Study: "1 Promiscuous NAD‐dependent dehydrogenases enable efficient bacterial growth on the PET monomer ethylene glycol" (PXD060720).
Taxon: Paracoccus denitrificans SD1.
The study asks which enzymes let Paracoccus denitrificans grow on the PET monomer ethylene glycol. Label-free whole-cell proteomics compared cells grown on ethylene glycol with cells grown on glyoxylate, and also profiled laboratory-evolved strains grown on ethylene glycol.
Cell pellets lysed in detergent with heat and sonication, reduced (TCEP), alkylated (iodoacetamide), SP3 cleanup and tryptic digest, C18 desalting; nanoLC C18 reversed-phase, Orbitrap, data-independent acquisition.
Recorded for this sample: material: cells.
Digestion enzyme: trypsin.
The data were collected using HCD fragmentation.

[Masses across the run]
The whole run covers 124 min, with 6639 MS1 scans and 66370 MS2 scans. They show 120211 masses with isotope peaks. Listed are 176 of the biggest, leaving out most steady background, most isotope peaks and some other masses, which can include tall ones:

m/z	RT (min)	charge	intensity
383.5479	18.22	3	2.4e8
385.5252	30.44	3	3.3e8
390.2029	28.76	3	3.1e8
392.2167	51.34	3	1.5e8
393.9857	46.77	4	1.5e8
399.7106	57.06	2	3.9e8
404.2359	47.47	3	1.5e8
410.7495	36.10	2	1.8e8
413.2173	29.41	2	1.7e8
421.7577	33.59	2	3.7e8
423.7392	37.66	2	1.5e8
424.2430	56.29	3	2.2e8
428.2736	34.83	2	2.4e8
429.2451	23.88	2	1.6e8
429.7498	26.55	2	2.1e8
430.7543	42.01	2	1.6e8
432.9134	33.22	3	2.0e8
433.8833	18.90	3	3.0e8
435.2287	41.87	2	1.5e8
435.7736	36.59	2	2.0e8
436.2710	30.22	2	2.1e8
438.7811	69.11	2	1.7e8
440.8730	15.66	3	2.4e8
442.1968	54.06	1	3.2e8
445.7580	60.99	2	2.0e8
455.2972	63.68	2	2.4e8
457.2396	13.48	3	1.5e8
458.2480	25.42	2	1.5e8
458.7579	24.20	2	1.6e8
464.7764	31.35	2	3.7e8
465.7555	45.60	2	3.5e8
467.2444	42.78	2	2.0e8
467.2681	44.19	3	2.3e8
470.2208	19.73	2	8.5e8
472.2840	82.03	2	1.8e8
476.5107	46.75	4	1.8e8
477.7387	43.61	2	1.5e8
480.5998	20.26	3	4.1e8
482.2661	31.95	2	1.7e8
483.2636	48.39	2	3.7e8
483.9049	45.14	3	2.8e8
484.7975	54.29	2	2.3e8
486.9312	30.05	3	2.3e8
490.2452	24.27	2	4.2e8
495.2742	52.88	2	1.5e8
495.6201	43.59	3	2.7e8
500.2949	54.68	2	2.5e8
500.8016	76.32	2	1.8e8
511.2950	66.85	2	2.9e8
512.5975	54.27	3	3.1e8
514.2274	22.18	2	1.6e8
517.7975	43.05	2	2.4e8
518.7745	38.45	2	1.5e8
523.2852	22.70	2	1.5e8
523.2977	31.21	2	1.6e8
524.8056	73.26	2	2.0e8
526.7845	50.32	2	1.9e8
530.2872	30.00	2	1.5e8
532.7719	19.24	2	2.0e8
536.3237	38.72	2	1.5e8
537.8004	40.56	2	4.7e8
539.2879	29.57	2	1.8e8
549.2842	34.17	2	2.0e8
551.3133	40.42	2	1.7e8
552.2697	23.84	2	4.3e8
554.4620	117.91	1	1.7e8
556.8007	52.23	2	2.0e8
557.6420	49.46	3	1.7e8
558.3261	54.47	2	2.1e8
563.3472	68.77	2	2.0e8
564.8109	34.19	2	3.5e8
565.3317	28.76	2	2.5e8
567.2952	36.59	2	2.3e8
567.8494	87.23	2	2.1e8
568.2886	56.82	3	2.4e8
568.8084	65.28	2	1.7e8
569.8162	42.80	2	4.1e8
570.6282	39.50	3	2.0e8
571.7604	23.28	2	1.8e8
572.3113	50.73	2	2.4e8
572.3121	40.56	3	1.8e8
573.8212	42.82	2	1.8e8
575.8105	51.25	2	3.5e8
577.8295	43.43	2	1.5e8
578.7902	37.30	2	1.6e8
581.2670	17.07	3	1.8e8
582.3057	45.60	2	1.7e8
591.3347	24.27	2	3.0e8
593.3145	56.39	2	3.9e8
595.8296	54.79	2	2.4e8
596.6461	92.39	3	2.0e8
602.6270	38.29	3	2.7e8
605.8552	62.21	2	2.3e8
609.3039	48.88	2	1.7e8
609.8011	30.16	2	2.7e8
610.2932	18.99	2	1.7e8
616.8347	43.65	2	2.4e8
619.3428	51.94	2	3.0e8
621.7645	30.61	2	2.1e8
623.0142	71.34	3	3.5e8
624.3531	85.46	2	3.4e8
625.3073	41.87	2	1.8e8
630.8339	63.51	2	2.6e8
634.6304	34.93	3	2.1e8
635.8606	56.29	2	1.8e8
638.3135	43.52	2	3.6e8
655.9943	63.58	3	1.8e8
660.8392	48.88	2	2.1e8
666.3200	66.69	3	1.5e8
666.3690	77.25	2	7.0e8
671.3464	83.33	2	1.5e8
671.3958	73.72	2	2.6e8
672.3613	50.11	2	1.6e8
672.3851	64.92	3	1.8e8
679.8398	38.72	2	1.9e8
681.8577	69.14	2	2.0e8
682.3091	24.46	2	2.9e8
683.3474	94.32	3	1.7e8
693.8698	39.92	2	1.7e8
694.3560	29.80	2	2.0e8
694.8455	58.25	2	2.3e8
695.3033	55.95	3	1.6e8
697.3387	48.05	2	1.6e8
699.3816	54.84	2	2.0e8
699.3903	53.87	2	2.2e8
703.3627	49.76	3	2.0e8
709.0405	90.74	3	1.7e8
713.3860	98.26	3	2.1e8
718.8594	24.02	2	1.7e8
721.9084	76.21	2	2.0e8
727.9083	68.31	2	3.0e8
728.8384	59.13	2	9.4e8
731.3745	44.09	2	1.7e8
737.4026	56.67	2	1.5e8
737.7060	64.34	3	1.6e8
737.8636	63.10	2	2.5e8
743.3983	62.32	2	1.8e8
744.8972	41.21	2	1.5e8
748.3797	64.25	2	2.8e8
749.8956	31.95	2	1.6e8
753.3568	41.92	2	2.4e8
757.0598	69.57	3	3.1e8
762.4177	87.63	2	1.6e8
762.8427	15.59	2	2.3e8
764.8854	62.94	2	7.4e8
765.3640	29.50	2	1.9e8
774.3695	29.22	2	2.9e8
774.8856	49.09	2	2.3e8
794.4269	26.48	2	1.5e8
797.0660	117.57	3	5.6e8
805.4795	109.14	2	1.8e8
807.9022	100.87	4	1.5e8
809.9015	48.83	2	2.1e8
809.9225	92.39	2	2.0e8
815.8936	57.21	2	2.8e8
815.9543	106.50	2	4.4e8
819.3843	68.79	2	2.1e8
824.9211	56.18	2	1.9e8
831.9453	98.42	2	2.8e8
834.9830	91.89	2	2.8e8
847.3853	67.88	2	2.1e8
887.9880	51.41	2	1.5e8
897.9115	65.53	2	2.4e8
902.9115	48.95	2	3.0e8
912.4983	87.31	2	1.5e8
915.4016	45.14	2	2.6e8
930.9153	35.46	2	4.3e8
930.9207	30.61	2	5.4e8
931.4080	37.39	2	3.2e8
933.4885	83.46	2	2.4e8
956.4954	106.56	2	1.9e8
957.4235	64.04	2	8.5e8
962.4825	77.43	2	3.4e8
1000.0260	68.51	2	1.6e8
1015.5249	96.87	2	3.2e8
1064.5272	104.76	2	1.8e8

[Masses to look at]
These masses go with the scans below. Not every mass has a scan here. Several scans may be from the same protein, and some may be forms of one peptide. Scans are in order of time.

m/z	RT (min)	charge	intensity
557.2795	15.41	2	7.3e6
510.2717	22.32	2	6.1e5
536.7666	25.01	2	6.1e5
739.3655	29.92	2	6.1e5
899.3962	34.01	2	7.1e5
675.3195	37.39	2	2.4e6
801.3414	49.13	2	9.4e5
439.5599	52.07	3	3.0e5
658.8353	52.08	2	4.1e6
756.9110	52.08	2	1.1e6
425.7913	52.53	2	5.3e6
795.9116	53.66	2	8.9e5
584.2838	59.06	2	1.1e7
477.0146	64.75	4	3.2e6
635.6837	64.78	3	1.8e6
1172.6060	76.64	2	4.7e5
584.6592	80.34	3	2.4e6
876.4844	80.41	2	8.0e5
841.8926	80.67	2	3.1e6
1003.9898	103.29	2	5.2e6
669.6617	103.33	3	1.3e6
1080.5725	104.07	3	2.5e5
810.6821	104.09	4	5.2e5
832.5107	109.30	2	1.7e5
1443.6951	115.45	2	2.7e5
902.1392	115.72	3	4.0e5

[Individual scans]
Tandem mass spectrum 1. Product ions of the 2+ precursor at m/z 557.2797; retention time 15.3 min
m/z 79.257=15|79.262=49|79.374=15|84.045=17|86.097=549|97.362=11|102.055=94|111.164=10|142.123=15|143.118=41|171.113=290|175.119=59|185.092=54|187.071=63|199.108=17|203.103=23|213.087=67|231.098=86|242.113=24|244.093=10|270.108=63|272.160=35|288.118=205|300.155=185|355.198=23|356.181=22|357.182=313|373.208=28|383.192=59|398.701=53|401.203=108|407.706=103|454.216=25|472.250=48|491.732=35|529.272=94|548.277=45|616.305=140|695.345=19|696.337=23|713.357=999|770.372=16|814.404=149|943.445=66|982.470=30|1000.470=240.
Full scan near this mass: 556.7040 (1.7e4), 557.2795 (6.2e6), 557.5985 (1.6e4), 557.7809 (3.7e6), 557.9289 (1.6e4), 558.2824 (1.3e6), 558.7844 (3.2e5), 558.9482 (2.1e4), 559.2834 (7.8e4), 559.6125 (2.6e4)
Possible peptides:
- IGETPSGPAER: 99%
From: Tol-Pal system protein TolQ (tolQ, A1AZV1)
Marked peaks: y7+ = 713.357; immonium L/I = 86.097; y7++ = 357.182; b2+ = 171.113; y10+ = 1000.470; GET internal = 288.118; b3+ = 300.155; y8+ = 814.404; y6+ = 616.305; b4+ = 401.203; y8++ = 407.706; y5+ = 529.272; immonium E = 102.055; ET internal = 231.098; ET-H2O internal = 213.087; y9+ = 943.445; GET-H2O internal = 270.108; GE internal = 187.071; b4-H2O+ = 383.192; y1+ = 175.119; PS internal = 185.092; y8-H2O++ = 398.701; y4+ = 472.250; precursor-H2O++ = 548.277; a2+ = 143.118; a3+ = 272.160; y10-H2O++ = 491.732; a4+ = 373.208; PSG internal = 242.113; y7-NH3+ = 696.337; ET-CO internal = 203.103; y7-H2O+ = 695.345; immonium E-H2O = 84.045; TP internal = 199.108

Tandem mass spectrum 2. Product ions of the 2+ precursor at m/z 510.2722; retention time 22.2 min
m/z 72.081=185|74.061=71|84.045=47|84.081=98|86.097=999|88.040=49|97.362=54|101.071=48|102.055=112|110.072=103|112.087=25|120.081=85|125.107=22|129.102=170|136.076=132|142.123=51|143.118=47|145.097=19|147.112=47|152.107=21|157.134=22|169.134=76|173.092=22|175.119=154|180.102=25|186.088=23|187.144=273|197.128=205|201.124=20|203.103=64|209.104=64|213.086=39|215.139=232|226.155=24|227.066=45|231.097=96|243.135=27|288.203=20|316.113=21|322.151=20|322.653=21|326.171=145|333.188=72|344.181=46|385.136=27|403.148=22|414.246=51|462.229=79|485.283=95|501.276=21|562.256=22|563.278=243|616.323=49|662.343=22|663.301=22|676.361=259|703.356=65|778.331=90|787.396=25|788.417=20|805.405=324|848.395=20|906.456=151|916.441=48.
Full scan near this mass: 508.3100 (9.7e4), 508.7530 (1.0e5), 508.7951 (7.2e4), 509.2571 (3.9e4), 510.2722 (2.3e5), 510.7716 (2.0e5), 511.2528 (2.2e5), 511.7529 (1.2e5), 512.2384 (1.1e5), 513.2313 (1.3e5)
Possible peptides:
- LTELTEASR: 99%
From: DNA-directed DNA polymerase (Pden_5114, A1BCD0)
Marked peaks: immonium L/I = 86.097; y7+ = 805.405; a2+ = 187.144; y6+ = 676.361; y5+ = 563.278; b2+ = 215.139; b2-H2O+ = 197.128; y1+ = 175.119; y8+ = 906.456; b3-H2O+ = 326.171; immonium E = 102.055; TE internal = 231.097; y4+ = 462.229; y3+ = 333.188; immonium T = 74.061; TE-CO internal = 203.103; immonium E-H2O = 84.045; b3+ = 344.181; TE-H2O internal = 213.086; EL internal = 243.135; y7-H2O+ = 787.396; immonium R-NH3 = 112.087

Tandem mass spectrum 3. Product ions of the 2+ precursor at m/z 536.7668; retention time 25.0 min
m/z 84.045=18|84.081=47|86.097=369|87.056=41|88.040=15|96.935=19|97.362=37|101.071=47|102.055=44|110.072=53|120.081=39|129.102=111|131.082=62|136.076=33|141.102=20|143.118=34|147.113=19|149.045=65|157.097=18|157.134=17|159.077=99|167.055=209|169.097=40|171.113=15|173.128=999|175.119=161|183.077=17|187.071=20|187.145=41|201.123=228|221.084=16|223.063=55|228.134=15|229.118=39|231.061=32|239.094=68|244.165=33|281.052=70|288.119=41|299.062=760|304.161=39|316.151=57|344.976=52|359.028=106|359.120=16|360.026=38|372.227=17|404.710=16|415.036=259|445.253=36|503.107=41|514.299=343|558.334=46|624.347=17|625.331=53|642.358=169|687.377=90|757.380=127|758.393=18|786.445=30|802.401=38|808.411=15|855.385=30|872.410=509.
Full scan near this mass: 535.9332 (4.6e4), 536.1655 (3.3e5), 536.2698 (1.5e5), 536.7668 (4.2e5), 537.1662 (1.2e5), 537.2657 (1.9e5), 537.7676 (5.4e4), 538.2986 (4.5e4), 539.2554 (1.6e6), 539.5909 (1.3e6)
Possible peptides:
- SLDDQPLER: 99%
From: DNA-directed DNA polymerase (Pden_5114, A1BCD0)
Marked peaks: a2+ = 173.128; y7+ = 872.410; immonium L/I = 86.097; y4+ = 514.299; b2+ = 201.123; y5+ = 642.358; y1+ = 175.119; y6+ = 757.380; b3+ = 316.151; y5-NH3+ = 625.331; immonium Q = 101.071; immonium E = 102.055; y2+ = 304.161; LD internal = 229.118; DD internal = 231.061; y7-NH3+ = 855.385; immonium E-H2O = 84.045; y5-H2O+ = 624.347; DDQ internal = 359.120; immonium D = 88.040

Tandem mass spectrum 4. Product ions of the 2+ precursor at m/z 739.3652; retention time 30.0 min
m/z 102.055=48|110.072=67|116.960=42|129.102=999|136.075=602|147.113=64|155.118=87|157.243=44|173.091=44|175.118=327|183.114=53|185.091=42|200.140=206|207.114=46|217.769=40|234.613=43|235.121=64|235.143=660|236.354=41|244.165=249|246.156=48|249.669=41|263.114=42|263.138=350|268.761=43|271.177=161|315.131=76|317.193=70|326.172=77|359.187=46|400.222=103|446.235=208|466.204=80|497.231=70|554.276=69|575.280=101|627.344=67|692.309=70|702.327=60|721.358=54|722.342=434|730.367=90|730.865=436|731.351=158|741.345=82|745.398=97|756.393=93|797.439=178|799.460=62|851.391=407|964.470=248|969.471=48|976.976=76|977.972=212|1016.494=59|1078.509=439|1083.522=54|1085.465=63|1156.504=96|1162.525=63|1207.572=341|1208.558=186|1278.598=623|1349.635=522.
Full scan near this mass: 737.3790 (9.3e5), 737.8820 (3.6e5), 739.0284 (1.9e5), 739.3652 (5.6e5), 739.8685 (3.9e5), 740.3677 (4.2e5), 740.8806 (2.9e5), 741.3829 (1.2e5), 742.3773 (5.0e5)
Possible peptides:
- KAAENLEFEEAAR: 99%
From: UvrABC system protein B (uvrB, A1B1L9)
Marked peaks: y11+ = 1278.598; y12+ = 1349.635; y9+ = 1078.509; precursor-NH3++ = 730.865; y6+ = 722.342; y7+ = 851.391; y10+ = 1207.572; y1+ = 175.118; y8+ = 964.470; y4+ = 446.235; b2+ = 200.140; b3+ = 271.177; b4+ = 400.222; y5+ = 575.280; b7+ = 756.393; precursor-H2O++ = 730.367; AEN internal = 315.131; b5-NH3+ = 497.231; y3+ = 317.193; b6+ = 627.344; b2-NH3+ = 183.114; immonium E = 102.055; y2+ = 246.156

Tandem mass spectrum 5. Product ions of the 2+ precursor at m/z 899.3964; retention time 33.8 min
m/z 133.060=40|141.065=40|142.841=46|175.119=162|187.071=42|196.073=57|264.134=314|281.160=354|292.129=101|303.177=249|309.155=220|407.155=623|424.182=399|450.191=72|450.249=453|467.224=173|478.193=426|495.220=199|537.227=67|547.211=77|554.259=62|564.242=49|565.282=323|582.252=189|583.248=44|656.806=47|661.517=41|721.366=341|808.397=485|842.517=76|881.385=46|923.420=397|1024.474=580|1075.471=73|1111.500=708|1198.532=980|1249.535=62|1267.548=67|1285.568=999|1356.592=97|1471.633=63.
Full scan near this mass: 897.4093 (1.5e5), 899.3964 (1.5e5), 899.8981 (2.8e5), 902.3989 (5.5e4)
Possible peptides: unassigned

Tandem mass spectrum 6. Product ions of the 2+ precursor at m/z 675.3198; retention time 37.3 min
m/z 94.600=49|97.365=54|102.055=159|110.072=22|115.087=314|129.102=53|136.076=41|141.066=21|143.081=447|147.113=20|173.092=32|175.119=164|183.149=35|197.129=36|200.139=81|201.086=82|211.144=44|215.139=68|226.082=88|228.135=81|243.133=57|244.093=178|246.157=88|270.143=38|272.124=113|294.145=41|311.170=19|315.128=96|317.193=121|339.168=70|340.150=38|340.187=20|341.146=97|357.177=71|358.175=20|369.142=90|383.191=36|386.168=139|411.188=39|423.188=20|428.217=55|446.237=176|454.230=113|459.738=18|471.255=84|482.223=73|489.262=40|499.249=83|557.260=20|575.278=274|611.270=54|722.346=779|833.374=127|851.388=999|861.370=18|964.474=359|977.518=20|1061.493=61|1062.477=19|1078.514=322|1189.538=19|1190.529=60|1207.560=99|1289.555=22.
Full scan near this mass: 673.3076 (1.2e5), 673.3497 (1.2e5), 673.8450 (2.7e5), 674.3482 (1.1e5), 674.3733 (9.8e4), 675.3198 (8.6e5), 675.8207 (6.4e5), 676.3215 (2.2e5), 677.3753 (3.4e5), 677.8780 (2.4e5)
Against scan 4, the neutral mass is about 128.09 Da lighter. The peaks in common include scan 4's y3+, y4+, y5+, y6+, y7+, y8+, y9+ and y10+. Shifted by that mass: that scan's b3+ to 143.081 (b2+ here), b4+ to 272.124 (b3+ here), b6+ to 499.249 (b5+ here).
Possible peptides:
- AAENLEFEEAAR: 99%
From: UvrABC system protein B (uvrB, A1B1L9)
Marked peaks: y7+ = 851.388; y6+ = 722.346; b2+ = 143.081; y8+ = 964.474; y9+ = 1078.514; a2+ = 115.087; y5+ = 575.278; EN internal = 244.093; y4+ = 446.237; y1+ = 175.119; immonium E = 102.055; b4+ = 386.168; y7-H2O+ = 833.374; y3+ = 317.193; b3+ = 272.124; y10+ = 1207.560; AEN internal = 315.128; b4-NH3+ = 369.142; EN-H2O internal = 226.082; y2+ = 246.157; a5+ = 471.255; b5+ = 499.249; AE internal = 201.086; NL-CO internal = 200.139; NL internal = 228.135; b5-NH3+ = 482.223; ENL internal = 357.177; ENL-H2O internal = 339.168; LE-CO internal = 215.139; y9-NH3+ = 1061.493; y10-NH3+ = 1190.529; LE internal = 243.133; AENL internal = 428.217; b6-NH3+ = 611.270; AE-CO internal = 173.092; a4+ = 358.175; y10-H2O+ = 1189.538

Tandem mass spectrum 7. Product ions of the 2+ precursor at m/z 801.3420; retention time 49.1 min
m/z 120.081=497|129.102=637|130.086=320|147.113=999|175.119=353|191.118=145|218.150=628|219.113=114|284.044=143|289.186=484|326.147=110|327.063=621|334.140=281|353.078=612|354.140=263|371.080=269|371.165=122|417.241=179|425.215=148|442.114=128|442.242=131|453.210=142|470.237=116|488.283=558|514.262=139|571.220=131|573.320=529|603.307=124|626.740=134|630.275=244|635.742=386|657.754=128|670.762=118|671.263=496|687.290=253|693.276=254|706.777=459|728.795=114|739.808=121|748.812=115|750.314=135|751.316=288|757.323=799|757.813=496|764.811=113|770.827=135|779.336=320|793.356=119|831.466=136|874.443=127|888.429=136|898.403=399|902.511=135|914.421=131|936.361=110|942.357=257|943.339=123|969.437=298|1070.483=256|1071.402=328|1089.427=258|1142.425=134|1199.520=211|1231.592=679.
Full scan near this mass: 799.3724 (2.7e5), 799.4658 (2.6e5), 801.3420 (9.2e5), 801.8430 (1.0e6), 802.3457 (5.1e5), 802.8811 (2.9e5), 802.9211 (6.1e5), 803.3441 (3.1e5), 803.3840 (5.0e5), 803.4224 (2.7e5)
Possible peptides: not identified

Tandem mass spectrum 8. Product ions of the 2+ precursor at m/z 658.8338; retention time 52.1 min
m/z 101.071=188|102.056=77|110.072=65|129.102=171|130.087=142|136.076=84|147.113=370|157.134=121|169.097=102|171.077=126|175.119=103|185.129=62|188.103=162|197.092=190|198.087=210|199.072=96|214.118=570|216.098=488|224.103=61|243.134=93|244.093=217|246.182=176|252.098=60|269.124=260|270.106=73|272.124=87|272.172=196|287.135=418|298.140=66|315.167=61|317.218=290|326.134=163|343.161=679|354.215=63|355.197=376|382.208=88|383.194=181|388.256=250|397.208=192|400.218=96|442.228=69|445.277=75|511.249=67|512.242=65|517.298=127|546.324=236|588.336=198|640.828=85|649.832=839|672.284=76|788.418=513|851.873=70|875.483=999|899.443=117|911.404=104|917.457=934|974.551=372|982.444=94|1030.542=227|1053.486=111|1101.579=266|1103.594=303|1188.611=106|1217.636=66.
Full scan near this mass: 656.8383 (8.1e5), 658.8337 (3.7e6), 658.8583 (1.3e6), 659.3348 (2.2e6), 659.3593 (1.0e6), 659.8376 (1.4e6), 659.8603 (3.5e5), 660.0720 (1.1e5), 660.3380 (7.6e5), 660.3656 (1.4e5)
Possible peptides:
- QSAIEEAAEAAVK: 90%
From: UvrABC system protein B (uvrB, A1B1L9)
Marked peaks: y9+ = 917.457; precursor-H2O++ = 649.832; y8+ = 788.418; b2+ = 216.098; b3+ = 287.135; y1+ = 147.113; y3+ = 317.218; y11+ = 1101.579; b3-H2O+ = 269.124; y4+ = 388.256; y10+ = 1030.542; b2-H2O+ = 198.087; y6+ = 588.336; a1+ = 101.071; b4-NH3+ = 383.194; y2+ = 246.182; y1-H2O+ = 129.102; a2+ = 188.103; y1-NH3+ = 130.087; y5+ = 517.298; AI-CO internal = 157.134; y9-H2O+ = 899.443; b11-H2O+ = 1053.486; y12+ = 1188.611; b9-H2O+ = 911.404; b4+ = 400.218; b2-NH3+ = 199.072; b10-H2O+ = 982.444; IE internal = 243.134; b4-H2O+ = 382.208; EAA internal = 272.124; immonium E = 102.056; b3-NH3+ = 270.106; b5-H2O+ = 511.249; AI internal = 185.129
Apparently also in the isolation window: VNEVSEITQGLK (2+), giving b2+ = 214.118; b3+ = 343.161; b4+ = 442.228; y4+ = 445.277; y5+ = 546.324; y8+ = 875.483; y9+ = 974.551; y10+ = 1103.594; y11+ = 1217.636

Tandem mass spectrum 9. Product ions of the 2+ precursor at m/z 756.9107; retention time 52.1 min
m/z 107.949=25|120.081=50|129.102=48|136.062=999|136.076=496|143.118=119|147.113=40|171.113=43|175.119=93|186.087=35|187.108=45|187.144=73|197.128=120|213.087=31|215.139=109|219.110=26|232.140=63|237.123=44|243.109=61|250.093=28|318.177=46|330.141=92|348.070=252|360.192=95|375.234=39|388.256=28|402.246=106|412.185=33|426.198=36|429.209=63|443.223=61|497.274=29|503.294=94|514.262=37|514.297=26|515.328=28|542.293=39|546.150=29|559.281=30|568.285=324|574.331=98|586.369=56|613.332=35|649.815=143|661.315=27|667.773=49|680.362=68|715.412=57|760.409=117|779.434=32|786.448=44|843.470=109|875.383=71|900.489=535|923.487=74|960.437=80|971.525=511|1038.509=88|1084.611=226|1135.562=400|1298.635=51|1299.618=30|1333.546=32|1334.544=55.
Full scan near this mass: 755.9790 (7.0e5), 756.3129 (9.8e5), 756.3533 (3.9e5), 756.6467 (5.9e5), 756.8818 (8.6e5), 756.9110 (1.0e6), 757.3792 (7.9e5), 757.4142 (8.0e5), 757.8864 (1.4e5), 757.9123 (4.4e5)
Possible peptides:
- VSGGQLAGGAEAIGLGR: 99%
From: DNA-directed DNA polymerase (Pden_5114, A1BCD0)
Marked peaks: y10+ = 900.489; y11+ = 971.525; y12+ = 1084.611; y9+ = 843.470; y4+ = 402.246; y1+ = 175.119; SGGQ internal = 330.141; b5+ = 429.209; y2+ = 232.140; GGQ internal = 243.109; y7+ = 715.412; y6+ = 586.369; b2+ = 187.108; y8+ = 786.448; b6+ = 542.293; AGG internal = 186.087; b7+ = 613.332; b5-NH3+ = 412.185; y5+ = 515.328; a6+ = 514.297

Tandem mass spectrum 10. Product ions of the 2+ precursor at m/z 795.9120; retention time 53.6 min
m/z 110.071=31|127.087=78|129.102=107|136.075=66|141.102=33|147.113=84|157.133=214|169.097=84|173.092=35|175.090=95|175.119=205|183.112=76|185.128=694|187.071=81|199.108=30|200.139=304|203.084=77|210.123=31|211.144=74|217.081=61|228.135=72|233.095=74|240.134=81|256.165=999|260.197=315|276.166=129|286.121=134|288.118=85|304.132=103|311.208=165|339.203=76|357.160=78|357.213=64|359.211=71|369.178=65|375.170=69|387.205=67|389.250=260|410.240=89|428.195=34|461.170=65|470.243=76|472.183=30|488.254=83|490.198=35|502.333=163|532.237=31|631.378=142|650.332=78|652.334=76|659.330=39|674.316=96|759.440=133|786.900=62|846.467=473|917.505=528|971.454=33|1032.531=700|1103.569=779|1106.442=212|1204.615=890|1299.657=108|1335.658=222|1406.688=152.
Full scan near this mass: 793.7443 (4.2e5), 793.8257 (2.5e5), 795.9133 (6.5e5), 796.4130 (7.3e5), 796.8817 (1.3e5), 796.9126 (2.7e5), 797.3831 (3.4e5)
Possible peptides:
- LAAMTADASQEILTR: 99%
From: DNA-directed DNA polymerase (Pden_5114, A1BCD0)
Marked peaks: b3+ = 256.165; y11+ = 1204.615; y10+ = 1103.569; y9+ = 1032.531; b2+ = 185.128; y8+ = 917.505; y7+ = 846.467; y3+ = 389.250; y12+ = 1335.658; a2+ = 157.133; y1+ = 175.119; y4+ = 502.333; y13+ = 1406.688; y5+ = 631.378; AMT-H2O internal = 286.121; y6+ = 759.440; y2+ = 276.166; AMT internal = 304.132; b7+ = 674.316; AM-CO internal = 175.090; TAD internal = 288.118; b5+ = 488.254; AD internal = 187.071; AM internal = 203.084; b5-H2O+ = 470.243; MT internal = 233.095; a4+ = 359.211; AAMT internal = 375.170; b4+ = 387.205; precursor-H2O++ = 786.900; y12-H2O++ = 659.330; TA internal = 173.092

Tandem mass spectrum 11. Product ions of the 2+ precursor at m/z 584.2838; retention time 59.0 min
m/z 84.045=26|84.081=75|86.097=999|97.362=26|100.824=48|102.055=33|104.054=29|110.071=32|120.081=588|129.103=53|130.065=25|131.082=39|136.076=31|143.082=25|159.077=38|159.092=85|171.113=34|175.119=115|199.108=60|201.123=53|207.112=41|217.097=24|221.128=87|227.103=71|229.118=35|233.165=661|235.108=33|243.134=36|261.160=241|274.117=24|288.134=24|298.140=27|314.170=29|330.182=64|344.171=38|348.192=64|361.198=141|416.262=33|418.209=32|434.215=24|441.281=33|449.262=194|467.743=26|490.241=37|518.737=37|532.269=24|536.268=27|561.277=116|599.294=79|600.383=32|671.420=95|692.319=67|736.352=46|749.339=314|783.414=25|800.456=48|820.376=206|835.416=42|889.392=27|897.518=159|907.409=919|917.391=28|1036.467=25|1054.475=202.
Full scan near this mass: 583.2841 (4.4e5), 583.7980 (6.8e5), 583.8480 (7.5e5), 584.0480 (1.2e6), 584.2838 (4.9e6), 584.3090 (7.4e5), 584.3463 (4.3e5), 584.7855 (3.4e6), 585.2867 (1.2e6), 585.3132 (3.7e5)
Possible peptides:
- IFSAGMAEWR: 99%
From: Tol-Pal system protein TolQ (tolQ, A1AZV1)
Marked peaks: immonium L/I = 86.097; y8+ = 907.409; a2+ = 233.165; immonium F = 120.081; y6+ = 749.339; b2+ = 261.160; y7+ = 820.376; y9+ = 1054.475; y2+ = 361.198; y4+ = 561.277; y1+ = 175.119; immonium W = 159.092; y5+ = 692.319; b3-H2O+ = 330.182; b3+ = 348.192; FS-CO internal = 207.112; SA-CO internal = 131.082; SA internal = 159.077; y2-NH3+ = 344.171; y3+ = 490.241; y9-H2O++ = 518.737; immonium E = 102.055; FS internal = 235.108; immonium M = 104.054; y8-H2O+ = 889.392; immonium E-H2O = 84.045; y9-H2O+ = 1036.467; FS-H2O internal = 217.097
Apparently also in the isolation window: LGVPEAALVAAR (2+), giving b2+ = 171.113; y4+ = 416.262; y6+ = 600.383; y7+ = 671.420; y8+ = 800.456; y9+ = 897.518

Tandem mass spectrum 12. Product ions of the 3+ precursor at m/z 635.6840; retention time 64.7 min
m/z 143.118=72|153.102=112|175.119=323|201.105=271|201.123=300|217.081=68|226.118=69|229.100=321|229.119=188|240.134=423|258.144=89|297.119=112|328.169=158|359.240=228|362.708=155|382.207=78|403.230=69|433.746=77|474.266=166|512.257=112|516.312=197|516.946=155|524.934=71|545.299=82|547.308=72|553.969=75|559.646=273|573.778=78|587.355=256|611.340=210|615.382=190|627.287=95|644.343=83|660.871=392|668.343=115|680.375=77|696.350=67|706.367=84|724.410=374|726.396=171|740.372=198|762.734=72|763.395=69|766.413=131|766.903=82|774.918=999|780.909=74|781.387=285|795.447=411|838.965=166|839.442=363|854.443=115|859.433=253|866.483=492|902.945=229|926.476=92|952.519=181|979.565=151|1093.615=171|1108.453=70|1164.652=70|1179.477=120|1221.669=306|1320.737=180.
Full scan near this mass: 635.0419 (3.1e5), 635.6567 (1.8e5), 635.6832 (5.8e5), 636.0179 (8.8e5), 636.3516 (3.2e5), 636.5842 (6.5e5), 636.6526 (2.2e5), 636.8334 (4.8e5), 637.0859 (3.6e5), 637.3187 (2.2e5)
Possible peptides:
- VEKPMVGANLAAHLDALR: 99%
From: UvrABC system protein B (uvrB, A1B1L9)
Marked peaks: y15++ = 774.918; y8+ = 866.483; EK-H2O internal = 240.134; y7+ = 795.447; y13++ = 660.871; y6+ = 724.410; y1+ = 175.119; PM internal = 229.100; y12+ = 1221.669; a2+ = 201.123; y16+++ = 559.646; PM-CO internal = 201.105; y5+ = 587.355; y3+ = 359.240; y12++ = 611.340; b2+ = 229.119; y13+ = 1320.737; y10+ = 1093.615; y14++ = 726.396; y4+ = 474.266; y16++ = 838.965; PMV internal = 328.169; y15+++ = 516.946; y6++ = 362.708; y9+ = 979.565; y15-NH3++ = 766.413; b9+ = 926.476; EK internal = 258.144; y8++ = 433.746; y10++ = 547.308; y11+ = 1164.652
Apparently also in the isolation window: QQGLLASHFATTPTHLVLDEAHR (4+), giving y4+ = 512.257; y5+ = 627.287; y6+ = 740.372; y7+ = 839.442; y8+ = 952.519

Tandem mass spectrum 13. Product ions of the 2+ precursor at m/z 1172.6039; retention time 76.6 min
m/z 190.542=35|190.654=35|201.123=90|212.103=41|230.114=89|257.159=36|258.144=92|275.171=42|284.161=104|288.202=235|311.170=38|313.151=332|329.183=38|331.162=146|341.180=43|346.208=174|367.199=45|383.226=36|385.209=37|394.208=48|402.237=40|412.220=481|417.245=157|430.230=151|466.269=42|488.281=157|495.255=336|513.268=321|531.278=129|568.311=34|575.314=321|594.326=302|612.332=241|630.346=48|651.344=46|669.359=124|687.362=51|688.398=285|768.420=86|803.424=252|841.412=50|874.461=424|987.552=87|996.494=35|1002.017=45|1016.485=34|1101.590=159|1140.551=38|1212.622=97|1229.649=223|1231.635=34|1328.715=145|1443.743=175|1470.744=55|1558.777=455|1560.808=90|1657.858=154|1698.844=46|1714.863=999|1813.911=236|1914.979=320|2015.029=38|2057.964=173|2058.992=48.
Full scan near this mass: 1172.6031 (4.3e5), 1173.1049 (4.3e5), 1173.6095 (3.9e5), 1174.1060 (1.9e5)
Possible peptides: not identified

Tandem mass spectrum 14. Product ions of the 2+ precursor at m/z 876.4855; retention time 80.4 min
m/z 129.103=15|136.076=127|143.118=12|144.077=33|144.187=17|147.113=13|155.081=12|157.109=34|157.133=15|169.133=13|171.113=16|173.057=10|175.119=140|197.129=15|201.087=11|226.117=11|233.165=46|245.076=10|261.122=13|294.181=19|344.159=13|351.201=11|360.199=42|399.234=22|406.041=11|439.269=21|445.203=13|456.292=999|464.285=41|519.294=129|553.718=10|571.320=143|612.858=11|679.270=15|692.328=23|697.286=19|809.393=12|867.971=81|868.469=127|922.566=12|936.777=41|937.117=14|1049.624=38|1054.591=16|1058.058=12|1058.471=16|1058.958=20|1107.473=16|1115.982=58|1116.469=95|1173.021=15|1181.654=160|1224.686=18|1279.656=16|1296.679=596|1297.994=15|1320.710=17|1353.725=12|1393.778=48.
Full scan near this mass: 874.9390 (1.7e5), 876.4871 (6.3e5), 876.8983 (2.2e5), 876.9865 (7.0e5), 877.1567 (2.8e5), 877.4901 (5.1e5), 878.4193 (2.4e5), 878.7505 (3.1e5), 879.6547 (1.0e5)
Possible peptides:
- RLEAVELAIADDPLAR: 90%
From: UvrABC system protein B (uvrB, A1B1L9)
Marked peaks: y4+ = 456.292; b12+ = 1296.679; b11+ = 1181.654; y5+ = 571.320; y1+ = 175.119; precursor-NH3++ isotope = 868.469; precursor-NH3++ = 867.971; y1-H2O+ = 157.109; b3+ = 399.234; y4-NH3+ = 439.269; AV internal = 171.113; b12-NH3+ = 1279.656; y10+ = 1054.591; AV-CO internal = 143.118; y13+ = 1353.725; EA internal = 201.087

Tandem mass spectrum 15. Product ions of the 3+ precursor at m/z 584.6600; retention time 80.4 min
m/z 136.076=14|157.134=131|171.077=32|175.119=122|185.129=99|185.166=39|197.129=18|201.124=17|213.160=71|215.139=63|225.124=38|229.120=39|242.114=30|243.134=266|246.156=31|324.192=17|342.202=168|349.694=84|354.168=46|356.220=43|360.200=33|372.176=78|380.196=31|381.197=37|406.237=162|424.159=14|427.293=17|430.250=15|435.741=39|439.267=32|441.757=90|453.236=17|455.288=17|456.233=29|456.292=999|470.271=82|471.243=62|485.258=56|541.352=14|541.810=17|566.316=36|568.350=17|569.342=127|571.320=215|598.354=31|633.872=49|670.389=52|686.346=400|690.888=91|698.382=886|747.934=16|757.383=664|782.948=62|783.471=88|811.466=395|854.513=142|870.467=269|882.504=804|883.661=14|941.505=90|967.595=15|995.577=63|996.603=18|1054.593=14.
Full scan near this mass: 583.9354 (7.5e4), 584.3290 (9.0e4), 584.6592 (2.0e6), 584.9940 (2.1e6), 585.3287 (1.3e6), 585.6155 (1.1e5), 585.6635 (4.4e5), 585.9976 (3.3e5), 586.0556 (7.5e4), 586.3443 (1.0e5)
Same neutral mass as scan 14, in a different charge state and at about the same time. Recurring here: that scan's y1+, y4+, y5+ and y10+.
Possible peptides:
- RLEAVELAIADDPLAR: 99%
From: UvrABC system protein B (uvrB, A1B1L9)
Marked peaks: y4+ = 456.292; b6+ = 698.382; b8+ = 882.504; y7+ = 757.383; y6+ = 686.346; b7+ = 811.466; y8+ = 870.467; LE internal = 243.134; y5+ = 571.320; VEL internal = 342.202; b7++ = 406.237; a8+ = 854.513; LA-CO internal = 157.134; b5+ = 569.342; y1+ = 175.119; LA internal = 185.129; b8++ = 441.757; y9+ = 941.505; a7+ = 783.471; b6++ = 349.694; b4+ = 470.271; LE-CO internal = 215.139; a6+ = 670.389; VE internal = 229.120; y8++ = 435.741; LE-H2O internal = 225.124; y4-NH3+ = 439.267; y2+ = 246.156; VE-CO internal = 201.124; VEL-H2O internal = 324.192; y10+ = 1054.593

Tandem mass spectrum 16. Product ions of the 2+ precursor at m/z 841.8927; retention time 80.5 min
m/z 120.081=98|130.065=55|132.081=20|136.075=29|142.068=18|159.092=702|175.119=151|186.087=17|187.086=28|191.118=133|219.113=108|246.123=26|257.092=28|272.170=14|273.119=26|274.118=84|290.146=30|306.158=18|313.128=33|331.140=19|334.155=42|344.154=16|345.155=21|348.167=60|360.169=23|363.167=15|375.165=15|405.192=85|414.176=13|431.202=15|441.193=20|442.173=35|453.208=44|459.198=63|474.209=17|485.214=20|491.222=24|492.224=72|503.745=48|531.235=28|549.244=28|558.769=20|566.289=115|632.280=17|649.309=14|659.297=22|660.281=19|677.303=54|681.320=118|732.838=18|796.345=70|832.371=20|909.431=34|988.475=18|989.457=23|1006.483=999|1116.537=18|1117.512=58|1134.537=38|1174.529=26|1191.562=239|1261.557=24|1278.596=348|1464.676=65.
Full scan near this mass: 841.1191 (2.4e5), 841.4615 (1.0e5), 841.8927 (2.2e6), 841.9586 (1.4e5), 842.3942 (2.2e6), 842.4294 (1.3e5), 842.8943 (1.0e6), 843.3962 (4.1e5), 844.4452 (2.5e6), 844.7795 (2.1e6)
Possible peptides:
- AFWSGQPLDDLYDR: 99%
From: Tol-Pal system protein TolQ (tolQ, A1AZV1)
Marked peaks: y8+ = 1006.483; immonium W = 159.092; y11+ = 1278.596; y10+ = 1191.562; y1+ = 175.119; a2+ = 191.118; y5+ = 681.320; y4+ = 566.289; b2+ = 219.113; immonium F = 120.081; b3+ = 405.192; WS internal = 274.118; b4+ = 492.224; y6+ = 796.345; y12+ = 1464.676; WSGQ internal = 459.198; b6+ = 677.303; y8++ = 503.745; y3+ = 453.208; FW internal = 334.155; y9+ = 1134.537; y7+ = 909.431; WSG-H2O internal = 313.128; y2+ = 290.146; immonium Y = 136.075; b5+ = 549.244; b5-H2O+ = 531.235; y2-NH3+ = 273.119; WS-CO internal = 246.123; y10-NH3+ = 1174.529; y11-NH3+ = 1261.557; y8-NH3+ = 989.457; b6-H2O+ = 659.297; y9-H2O++ = 558.769; b6-NH3+ = 660.281; WSG internal = 331.140; FW-CO internal = 306.158; y12++ = 732.838; y8-H2O+ = 988.475; y9-H2O+ = 1116.537; GQ internal = 186.087; b4-H2O+ = 474.209; a6+ = 649.309

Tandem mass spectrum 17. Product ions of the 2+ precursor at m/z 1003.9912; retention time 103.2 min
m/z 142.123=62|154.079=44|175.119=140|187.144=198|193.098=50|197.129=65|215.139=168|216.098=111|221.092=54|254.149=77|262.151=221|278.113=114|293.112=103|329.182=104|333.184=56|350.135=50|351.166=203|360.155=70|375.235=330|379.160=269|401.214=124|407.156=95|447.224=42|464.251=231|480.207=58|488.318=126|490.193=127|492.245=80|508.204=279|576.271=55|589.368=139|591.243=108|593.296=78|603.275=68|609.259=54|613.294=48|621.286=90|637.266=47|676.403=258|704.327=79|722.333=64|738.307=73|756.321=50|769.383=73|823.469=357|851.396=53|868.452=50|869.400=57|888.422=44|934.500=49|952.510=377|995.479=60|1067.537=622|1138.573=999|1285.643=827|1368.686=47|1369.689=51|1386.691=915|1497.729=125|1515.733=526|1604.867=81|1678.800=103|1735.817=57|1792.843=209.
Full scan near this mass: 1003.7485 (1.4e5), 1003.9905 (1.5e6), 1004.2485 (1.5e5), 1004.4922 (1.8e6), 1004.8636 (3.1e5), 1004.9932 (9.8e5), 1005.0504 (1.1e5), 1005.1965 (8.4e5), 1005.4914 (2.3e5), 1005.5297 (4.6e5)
Possible peptides:
- ITGGYETFADEFSTILSR: 99%
From: Tol-Pal system protein TolQ (tolQ, A1AZV1)
Marked peaks: y10+ = 1138.573; y12+ = 1386.691; y11+ = 1285.643; y9+ = 1067.537; y13+ = 1515.733; y8+ = 952.510; y7+ = 823.469; y3+ = 375.235; TGGY internal = 379.160; y6+ = 676.403; a5+ = 464.251; y2+ = 262.151; y16+ = 1792.843; a2+ = 187.144; b2+ = 215.139; y1+ = 175.119; y5+ = 589.368; y4+ = 488.318; y13-H2O+ = 1497.729; GGY internal = 278.113; TGG internal = 216.098; b4+ = 329.182; YE internal = 293.112; y14+ = 1678.800; GGYE internal = 407.156; b6+ = 621.286; b5+ = 492.245; b7-H2O+ = 704.327; a6+ = 593.296; b3-H2O+ = 254.149; b6-H2O+ = 603.275; b2-H2O+ = 197.129; b7+ = 722.333; precursor-NH3++ = 995.479; y15+ = 1735.817; b8+ = 869.400; GY internal = 221.092; b8-H2O+ = 851.396; y12-H2O+ isotope = 1369.689; GYE internal = 350.135; GY-CO internal = 193.098; y8-H2O+ = 934.500; y12-H2O+ = 1368.686

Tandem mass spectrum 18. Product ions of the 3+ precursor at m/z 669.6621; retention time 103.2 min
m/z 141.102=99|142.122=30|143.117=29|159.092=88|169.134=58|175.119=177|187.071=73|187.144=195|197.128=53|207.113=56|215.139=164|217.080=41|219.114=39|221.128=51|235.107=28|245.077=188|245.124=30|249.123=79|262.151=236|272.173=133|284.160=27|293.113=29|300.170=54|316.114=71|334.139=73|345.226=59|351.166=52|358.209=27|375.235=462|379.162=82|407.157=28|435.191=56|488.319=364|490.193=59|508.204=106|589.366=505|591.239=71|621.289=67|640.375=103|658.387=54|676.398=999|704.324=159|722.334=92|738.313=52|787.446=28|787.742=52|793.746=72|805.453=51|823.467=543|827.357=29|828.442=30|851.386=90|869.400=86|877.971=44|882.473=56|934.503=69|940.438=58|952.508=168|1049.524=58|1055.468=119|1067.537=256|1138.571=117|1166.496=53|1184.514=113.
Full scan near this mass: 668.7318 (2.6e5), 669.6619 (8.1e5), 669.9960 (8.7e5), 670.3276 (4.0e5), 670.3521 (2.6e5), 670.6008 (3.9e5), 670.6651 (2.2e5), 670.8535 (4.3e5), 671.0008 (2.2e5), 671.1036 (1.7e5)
Same neutral mass as scan 17, in a different charge state and at about the same time. The peaks in common include that scan's y3+, y4+, y5+, y6+, y7+, y8+, y9+ and y10+.
Possible peptides:
- ITGGYETFADEFSTILSR: 99%
From: Tol-Pal system protein TolQ (tolQ, A1AZV1)
Marked peaks: y6+ = 676.398; y7+ = 823.467; y5+ = 589.366; y3+ = 375.235; y4+ = 488.319; y9+ = 1067.537; y2+ = 262.151; a2+ = 187.144; DE internal = 245.077; y1+ = 175.119; y8+ = 952.508; b2+ = 215.139; b7-H2O+ = 704.324; b10+ = 1055.468; y10+ = 1138.571; b11+ = 1184.514; b7+ = 722.334; b8-H2O+ = 851.386; b8+ = 869.400; TGGY internal = 379.162; TF internal = 249.123; AD internal = 187.071; FAD internal = 334.139; ADE internal = 316.114; y8-H2O+ = 934.503; b6+ = 621.289; y9-H2O+ = 1049.524; b9+ = 940.438; FS-CO internal = 207.113; TFAD internal = 435.191; y6-H2O+ = 658.387; b2-H2O+ = 197.128; b11-H2O+ = 1166.496; y7-H2O+ = 805.453; TF-CO internal = 221.128; DE-CO internal = 217.080; FA internal = 219.114; y2-NH3+ = 245.124; YE internal = 293.113; FS internal = 235.107; GGYE internal = 407.157; y3-NH3+ = 358.209

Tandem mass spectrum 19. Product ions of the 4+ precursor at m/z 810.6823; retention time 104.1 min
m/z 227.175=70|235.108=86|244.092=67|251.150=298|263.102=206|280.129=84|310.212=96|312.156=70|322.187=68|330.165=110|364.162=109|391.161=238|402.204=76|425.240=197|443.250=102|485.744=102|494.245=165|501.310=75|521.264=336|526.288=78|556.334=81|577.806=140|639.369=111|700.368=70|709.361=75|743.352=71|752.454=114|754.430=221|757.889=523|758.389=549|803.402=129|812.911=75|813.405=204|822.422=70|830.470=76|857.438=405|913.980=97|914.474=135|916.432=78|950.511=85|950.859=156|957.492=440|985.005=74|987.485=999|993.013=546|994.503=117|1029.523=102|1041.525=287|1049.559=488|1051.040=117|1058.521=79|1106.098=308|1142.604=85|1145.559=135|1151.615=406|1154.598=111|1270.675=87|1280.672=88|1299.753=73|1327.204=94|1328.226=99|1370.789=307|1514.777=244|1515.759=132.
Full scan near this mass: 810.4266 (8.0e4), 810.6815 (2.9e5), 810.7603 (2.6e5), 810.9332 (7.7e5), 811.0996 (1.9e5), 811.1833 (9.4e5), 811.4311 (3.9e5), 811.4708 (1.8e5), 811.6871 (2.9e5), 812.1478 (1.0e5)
Possible peptides:
- FDQPVLDTLLLASIAQPHEPSHSLEAIAAR: 99%
From: DNA-directed DNA polymerase (Pden_5114, A1BCD0)
Marked peaks: y14++ isotope = 758.389; y19++ = 993.013; y14++ = 757.889; y20++ = 1049.559; y18++ = 957.492; y11+ = 1151.615; y16++ = 857.438; y21++ = 1106.098; y14+ = 1514.777; b3+ = 391.161; b2+ = 263.102; y15-NH3++ = 813.405; PVLD internal = 425.240; y17++ isotope = 914.474; PVLDTL internal = 639.369; LDT internal = 330.165; PHE internal = 364.162; LDTL internal = 443.250; b9+ = 1029.523; y17++ = 913.980; PVL internal = 310.212; y25++ = 1327.204; y12+ = 1280.672; y24++ = 1270.675; a2+ = 235.108; b10+ = 1142.604; y27+++ = 950.511; b8+ = 916.432; PVLDT internal = 526.288; y8+ = 830.470; y13++ = 709.361; y15-H2O++ = 812.911; y5+ = 501.310; b6+ = 700.368; LDT-H2O internal = 312.156; LL internal = 227.175; DQ internal = 244.092

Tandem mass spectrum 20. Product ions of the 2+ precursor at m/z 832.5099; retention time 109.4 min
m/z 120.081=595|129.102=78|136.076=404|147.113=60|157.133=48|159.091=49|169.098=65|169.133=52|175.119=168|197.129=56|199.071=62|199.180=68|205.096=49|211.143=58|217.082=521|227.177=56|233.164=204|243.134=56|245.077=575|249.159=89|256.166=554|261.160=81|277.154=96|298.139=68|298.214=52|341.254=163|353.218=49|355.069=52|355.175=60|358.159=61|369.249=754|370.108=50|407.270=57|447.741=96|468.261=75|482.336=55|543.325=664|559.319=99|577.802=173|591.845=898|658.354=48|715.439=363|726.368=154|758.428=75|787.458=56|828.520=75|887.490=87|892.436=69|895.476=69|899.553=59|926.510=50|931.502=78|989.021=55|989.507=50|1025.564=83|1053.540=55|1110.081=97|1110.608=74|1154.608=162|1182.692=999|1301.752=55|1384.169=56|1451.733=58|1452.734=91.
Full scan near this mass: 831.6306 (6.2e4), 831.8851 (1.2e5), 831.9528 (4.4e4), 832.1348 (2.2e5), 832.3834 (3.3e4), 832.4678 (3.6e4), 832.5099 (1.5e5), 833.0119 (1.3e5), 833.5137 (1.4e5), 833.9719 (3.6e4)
Possible peptides:
- AAILIPWAIPTIVSAK: 99%
From: Carbohydrate ABC transporter membrane protein 1, CUT1 family (Pden_4441, A1BAG1)
Marked peaks: y11+ = 1182.692; y11++ = 591.845; b4+ = 369.249; y10++ = 543.325; b3+ = 256.166; y7+ = 715.439; a4+ = 341.254; y1-H2O+ = 129.102; y8+ = 828.520; IPWA internal = 468.261; IL-CO internal = 199.180; PWA internal = 355.175; y1+ = 147.113; y9+ = 899.553; IP internal = 211.143; IL internal = 227.177; b5+ = 482.336; AIL internal = 298.214; immonium W = 159.091

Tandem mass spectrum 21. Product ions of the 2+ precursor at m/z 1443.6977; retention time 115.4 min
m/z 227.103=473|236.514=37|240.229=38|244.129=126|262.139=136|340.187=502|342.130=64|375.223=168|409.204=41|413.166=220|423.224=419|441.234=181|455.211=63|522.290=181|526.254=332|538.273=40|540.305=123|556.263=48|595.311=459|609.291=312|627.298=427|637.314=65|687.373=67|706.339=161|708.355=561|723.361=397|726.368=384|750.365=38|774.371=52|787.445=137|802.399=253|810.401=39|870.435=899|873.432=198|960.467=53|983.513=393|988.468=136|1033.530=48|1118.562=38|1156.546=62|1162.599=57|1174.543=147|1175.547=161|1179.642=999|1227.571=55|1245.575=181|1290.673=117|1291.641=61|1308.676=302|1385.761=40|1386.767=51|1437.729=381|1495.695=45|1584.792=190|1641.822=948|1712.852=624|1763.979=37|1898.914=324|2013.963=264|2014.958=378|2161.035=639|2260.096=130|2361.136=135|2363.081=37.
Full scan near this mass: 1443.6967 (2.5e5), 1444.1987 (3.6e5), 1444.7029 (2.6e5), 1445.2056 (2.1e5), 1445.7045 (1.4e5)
Possible peptides: none found

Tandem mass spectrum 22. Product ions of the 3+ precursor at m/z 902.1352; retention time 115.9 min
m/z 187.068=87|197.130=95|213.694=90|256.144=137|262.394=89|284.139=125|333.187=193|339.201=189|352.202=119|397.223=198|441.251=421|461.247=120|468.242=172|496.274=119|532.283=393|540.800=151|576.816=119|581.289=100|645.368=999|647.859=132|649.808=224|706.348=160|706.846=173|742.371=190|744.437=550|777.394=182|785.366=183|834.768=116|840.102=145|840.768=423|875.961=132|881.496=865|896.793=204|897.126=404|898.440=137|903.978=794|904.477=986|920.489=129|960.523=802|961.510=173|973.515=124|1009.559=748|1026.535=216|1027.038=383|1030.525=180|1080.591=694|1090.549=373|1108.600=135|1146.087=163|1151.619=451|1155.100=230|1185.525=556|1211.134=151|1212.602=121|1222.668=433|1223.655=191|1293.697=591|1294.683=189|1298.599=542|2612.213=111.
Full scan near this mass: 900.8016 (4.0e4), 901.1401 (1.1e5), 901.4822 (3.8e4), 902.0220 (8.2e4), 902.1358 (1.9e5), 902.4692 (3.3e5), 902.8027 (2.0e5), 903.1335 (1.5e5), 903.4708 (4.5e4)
Possible peptides:
- WPLQEMLGDDLLAAAAQHVLAQTGR: 90%
- PWLQEMLGDDLLAAAAQHVLAQTGR: 10%
From: DNA-directed DNA polymerase (Pden_5114, A1BCD0)
Marked peaks, taking the likeliest candidate: y6+ = 645.368; y18++ isotope = 904.477; y8+ = 881.496; y19++ = 960.523; y18++ = 903.978; y9+ = 1009.559; y10+ = 1080.591; y13+ = 1293.697; b10+ = 1185.525; y7+ = 744.437; b11+ = 1298.599; y11+ = 1151.619; y12+ = 1222.668; y8++ = 441.251; y5+ = 532.283; b3+ = 397.223; y3+ = 333.187; PLQ internal = 339.201; b6+ = 785.366; b19++ = 1030.525; PLQE internal = 468.242; y22-NH3++ = 1146.087; y10++ = 540.800; y23++ = 1211.134; b7+ = 898.440; a2+ = 256.144; b2+ = 284.139; y4+ = 461.247; y9-H2O++ = 496.274

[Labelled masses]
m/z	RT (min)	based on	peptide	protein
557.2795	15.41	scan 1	IGETPSGPAER	tolQ
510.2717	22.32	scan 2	LTELTEASR	DNA-directed DNA polymerase (A1BCD0)
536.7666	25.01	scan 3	SLDDQPLER	DNA-directed DNA polymerase (A1BCD0)
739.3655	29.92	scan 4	KAAENLEFEEAAR	uvrB
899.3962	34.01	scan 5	unknown	-
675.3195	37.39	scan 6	AAENLEFEEAAR	uvrB
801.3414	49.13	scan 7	unknown	-
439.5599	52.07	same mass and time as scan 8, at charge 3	QSAIEEAAEAAVK	uvrB
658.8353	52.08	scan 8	QSAIEEAAEAAVK	uvrB
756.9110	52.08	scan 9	VSGGQLAGGAEAIGLGR	DNA-directed DNA polymerase (A1BCD0)
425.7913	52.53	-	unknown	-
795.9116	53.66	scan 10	LAAMTADASQEILTR	DNA-directed DNA polymerase (A1BCD0)
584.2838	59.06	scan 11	IFSAGMAEWR	tolQ
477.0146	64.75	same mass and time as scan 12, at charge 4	VEKPMVGANLAAHLDALR	uvrB
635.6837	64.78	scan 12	VEKPMVGANLAAHLDALR	uvrB
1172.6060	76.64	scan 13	unknown	-
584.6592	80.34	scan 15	RLEAVELAIADDPLAR	uvrB
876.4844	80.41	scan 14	RLEAVELAIADDPLAR	uvrB
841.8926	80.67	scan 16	AFWSGQPLDDLYDR	tolQ
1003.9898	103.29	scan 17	ITGGYETFADEFSTILSR	tolQ
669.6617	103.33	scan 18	ITGGYETFADEFSTILSR	tolQ
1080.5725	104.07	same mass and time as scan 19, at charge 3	FDQPVLDTLLLASIAQPHEPSHSLEAIAAR	DNA-directed DNA polymerase (A1BCD0)
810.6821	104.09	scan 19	FDQPVLDTLLLASIAQPHEPSHSLEAIAAR	DNA-directed DNA polymerase (A1BCD0)
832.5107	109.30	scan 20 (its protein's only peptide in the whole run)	AAILIPWAIPTIVSAK	Carbohydrate ABC transporter membrane protein 1, CUT1 family (A1BAG1) (rests on one peptide)
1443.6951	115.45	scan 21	unknown	-
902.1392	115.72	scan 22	WPLQEMLGDDLLAAAAQHVLAQTGR	DNA-directed DNA polymerase (A1BCD0)

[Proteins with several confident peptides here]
- Scans 1, 11, 16, 17 and 18: 4 peptides of Tol-Pal system protein TolQ (tolQ, A1AZV1). These scans cover residues 64-98 and 209-226 of its 231 residues.
- Scans 2, 3, 9, 10, 19 and 22: 6 peptides of DNA-directed DNA polymerase (Pden_5114, A1BCD0). These scans cover residues 182-198, 279-287, 328-367, 505-513 and 623-652 of its 706 residues.
- Scans 4, 6, 8, 12, 14 and 15: 5 peptides of UvrABC system protein B (uvrB, A1B1L9). These scans cover residues 649-666, 671-683 and 690-718 of its 741 residues.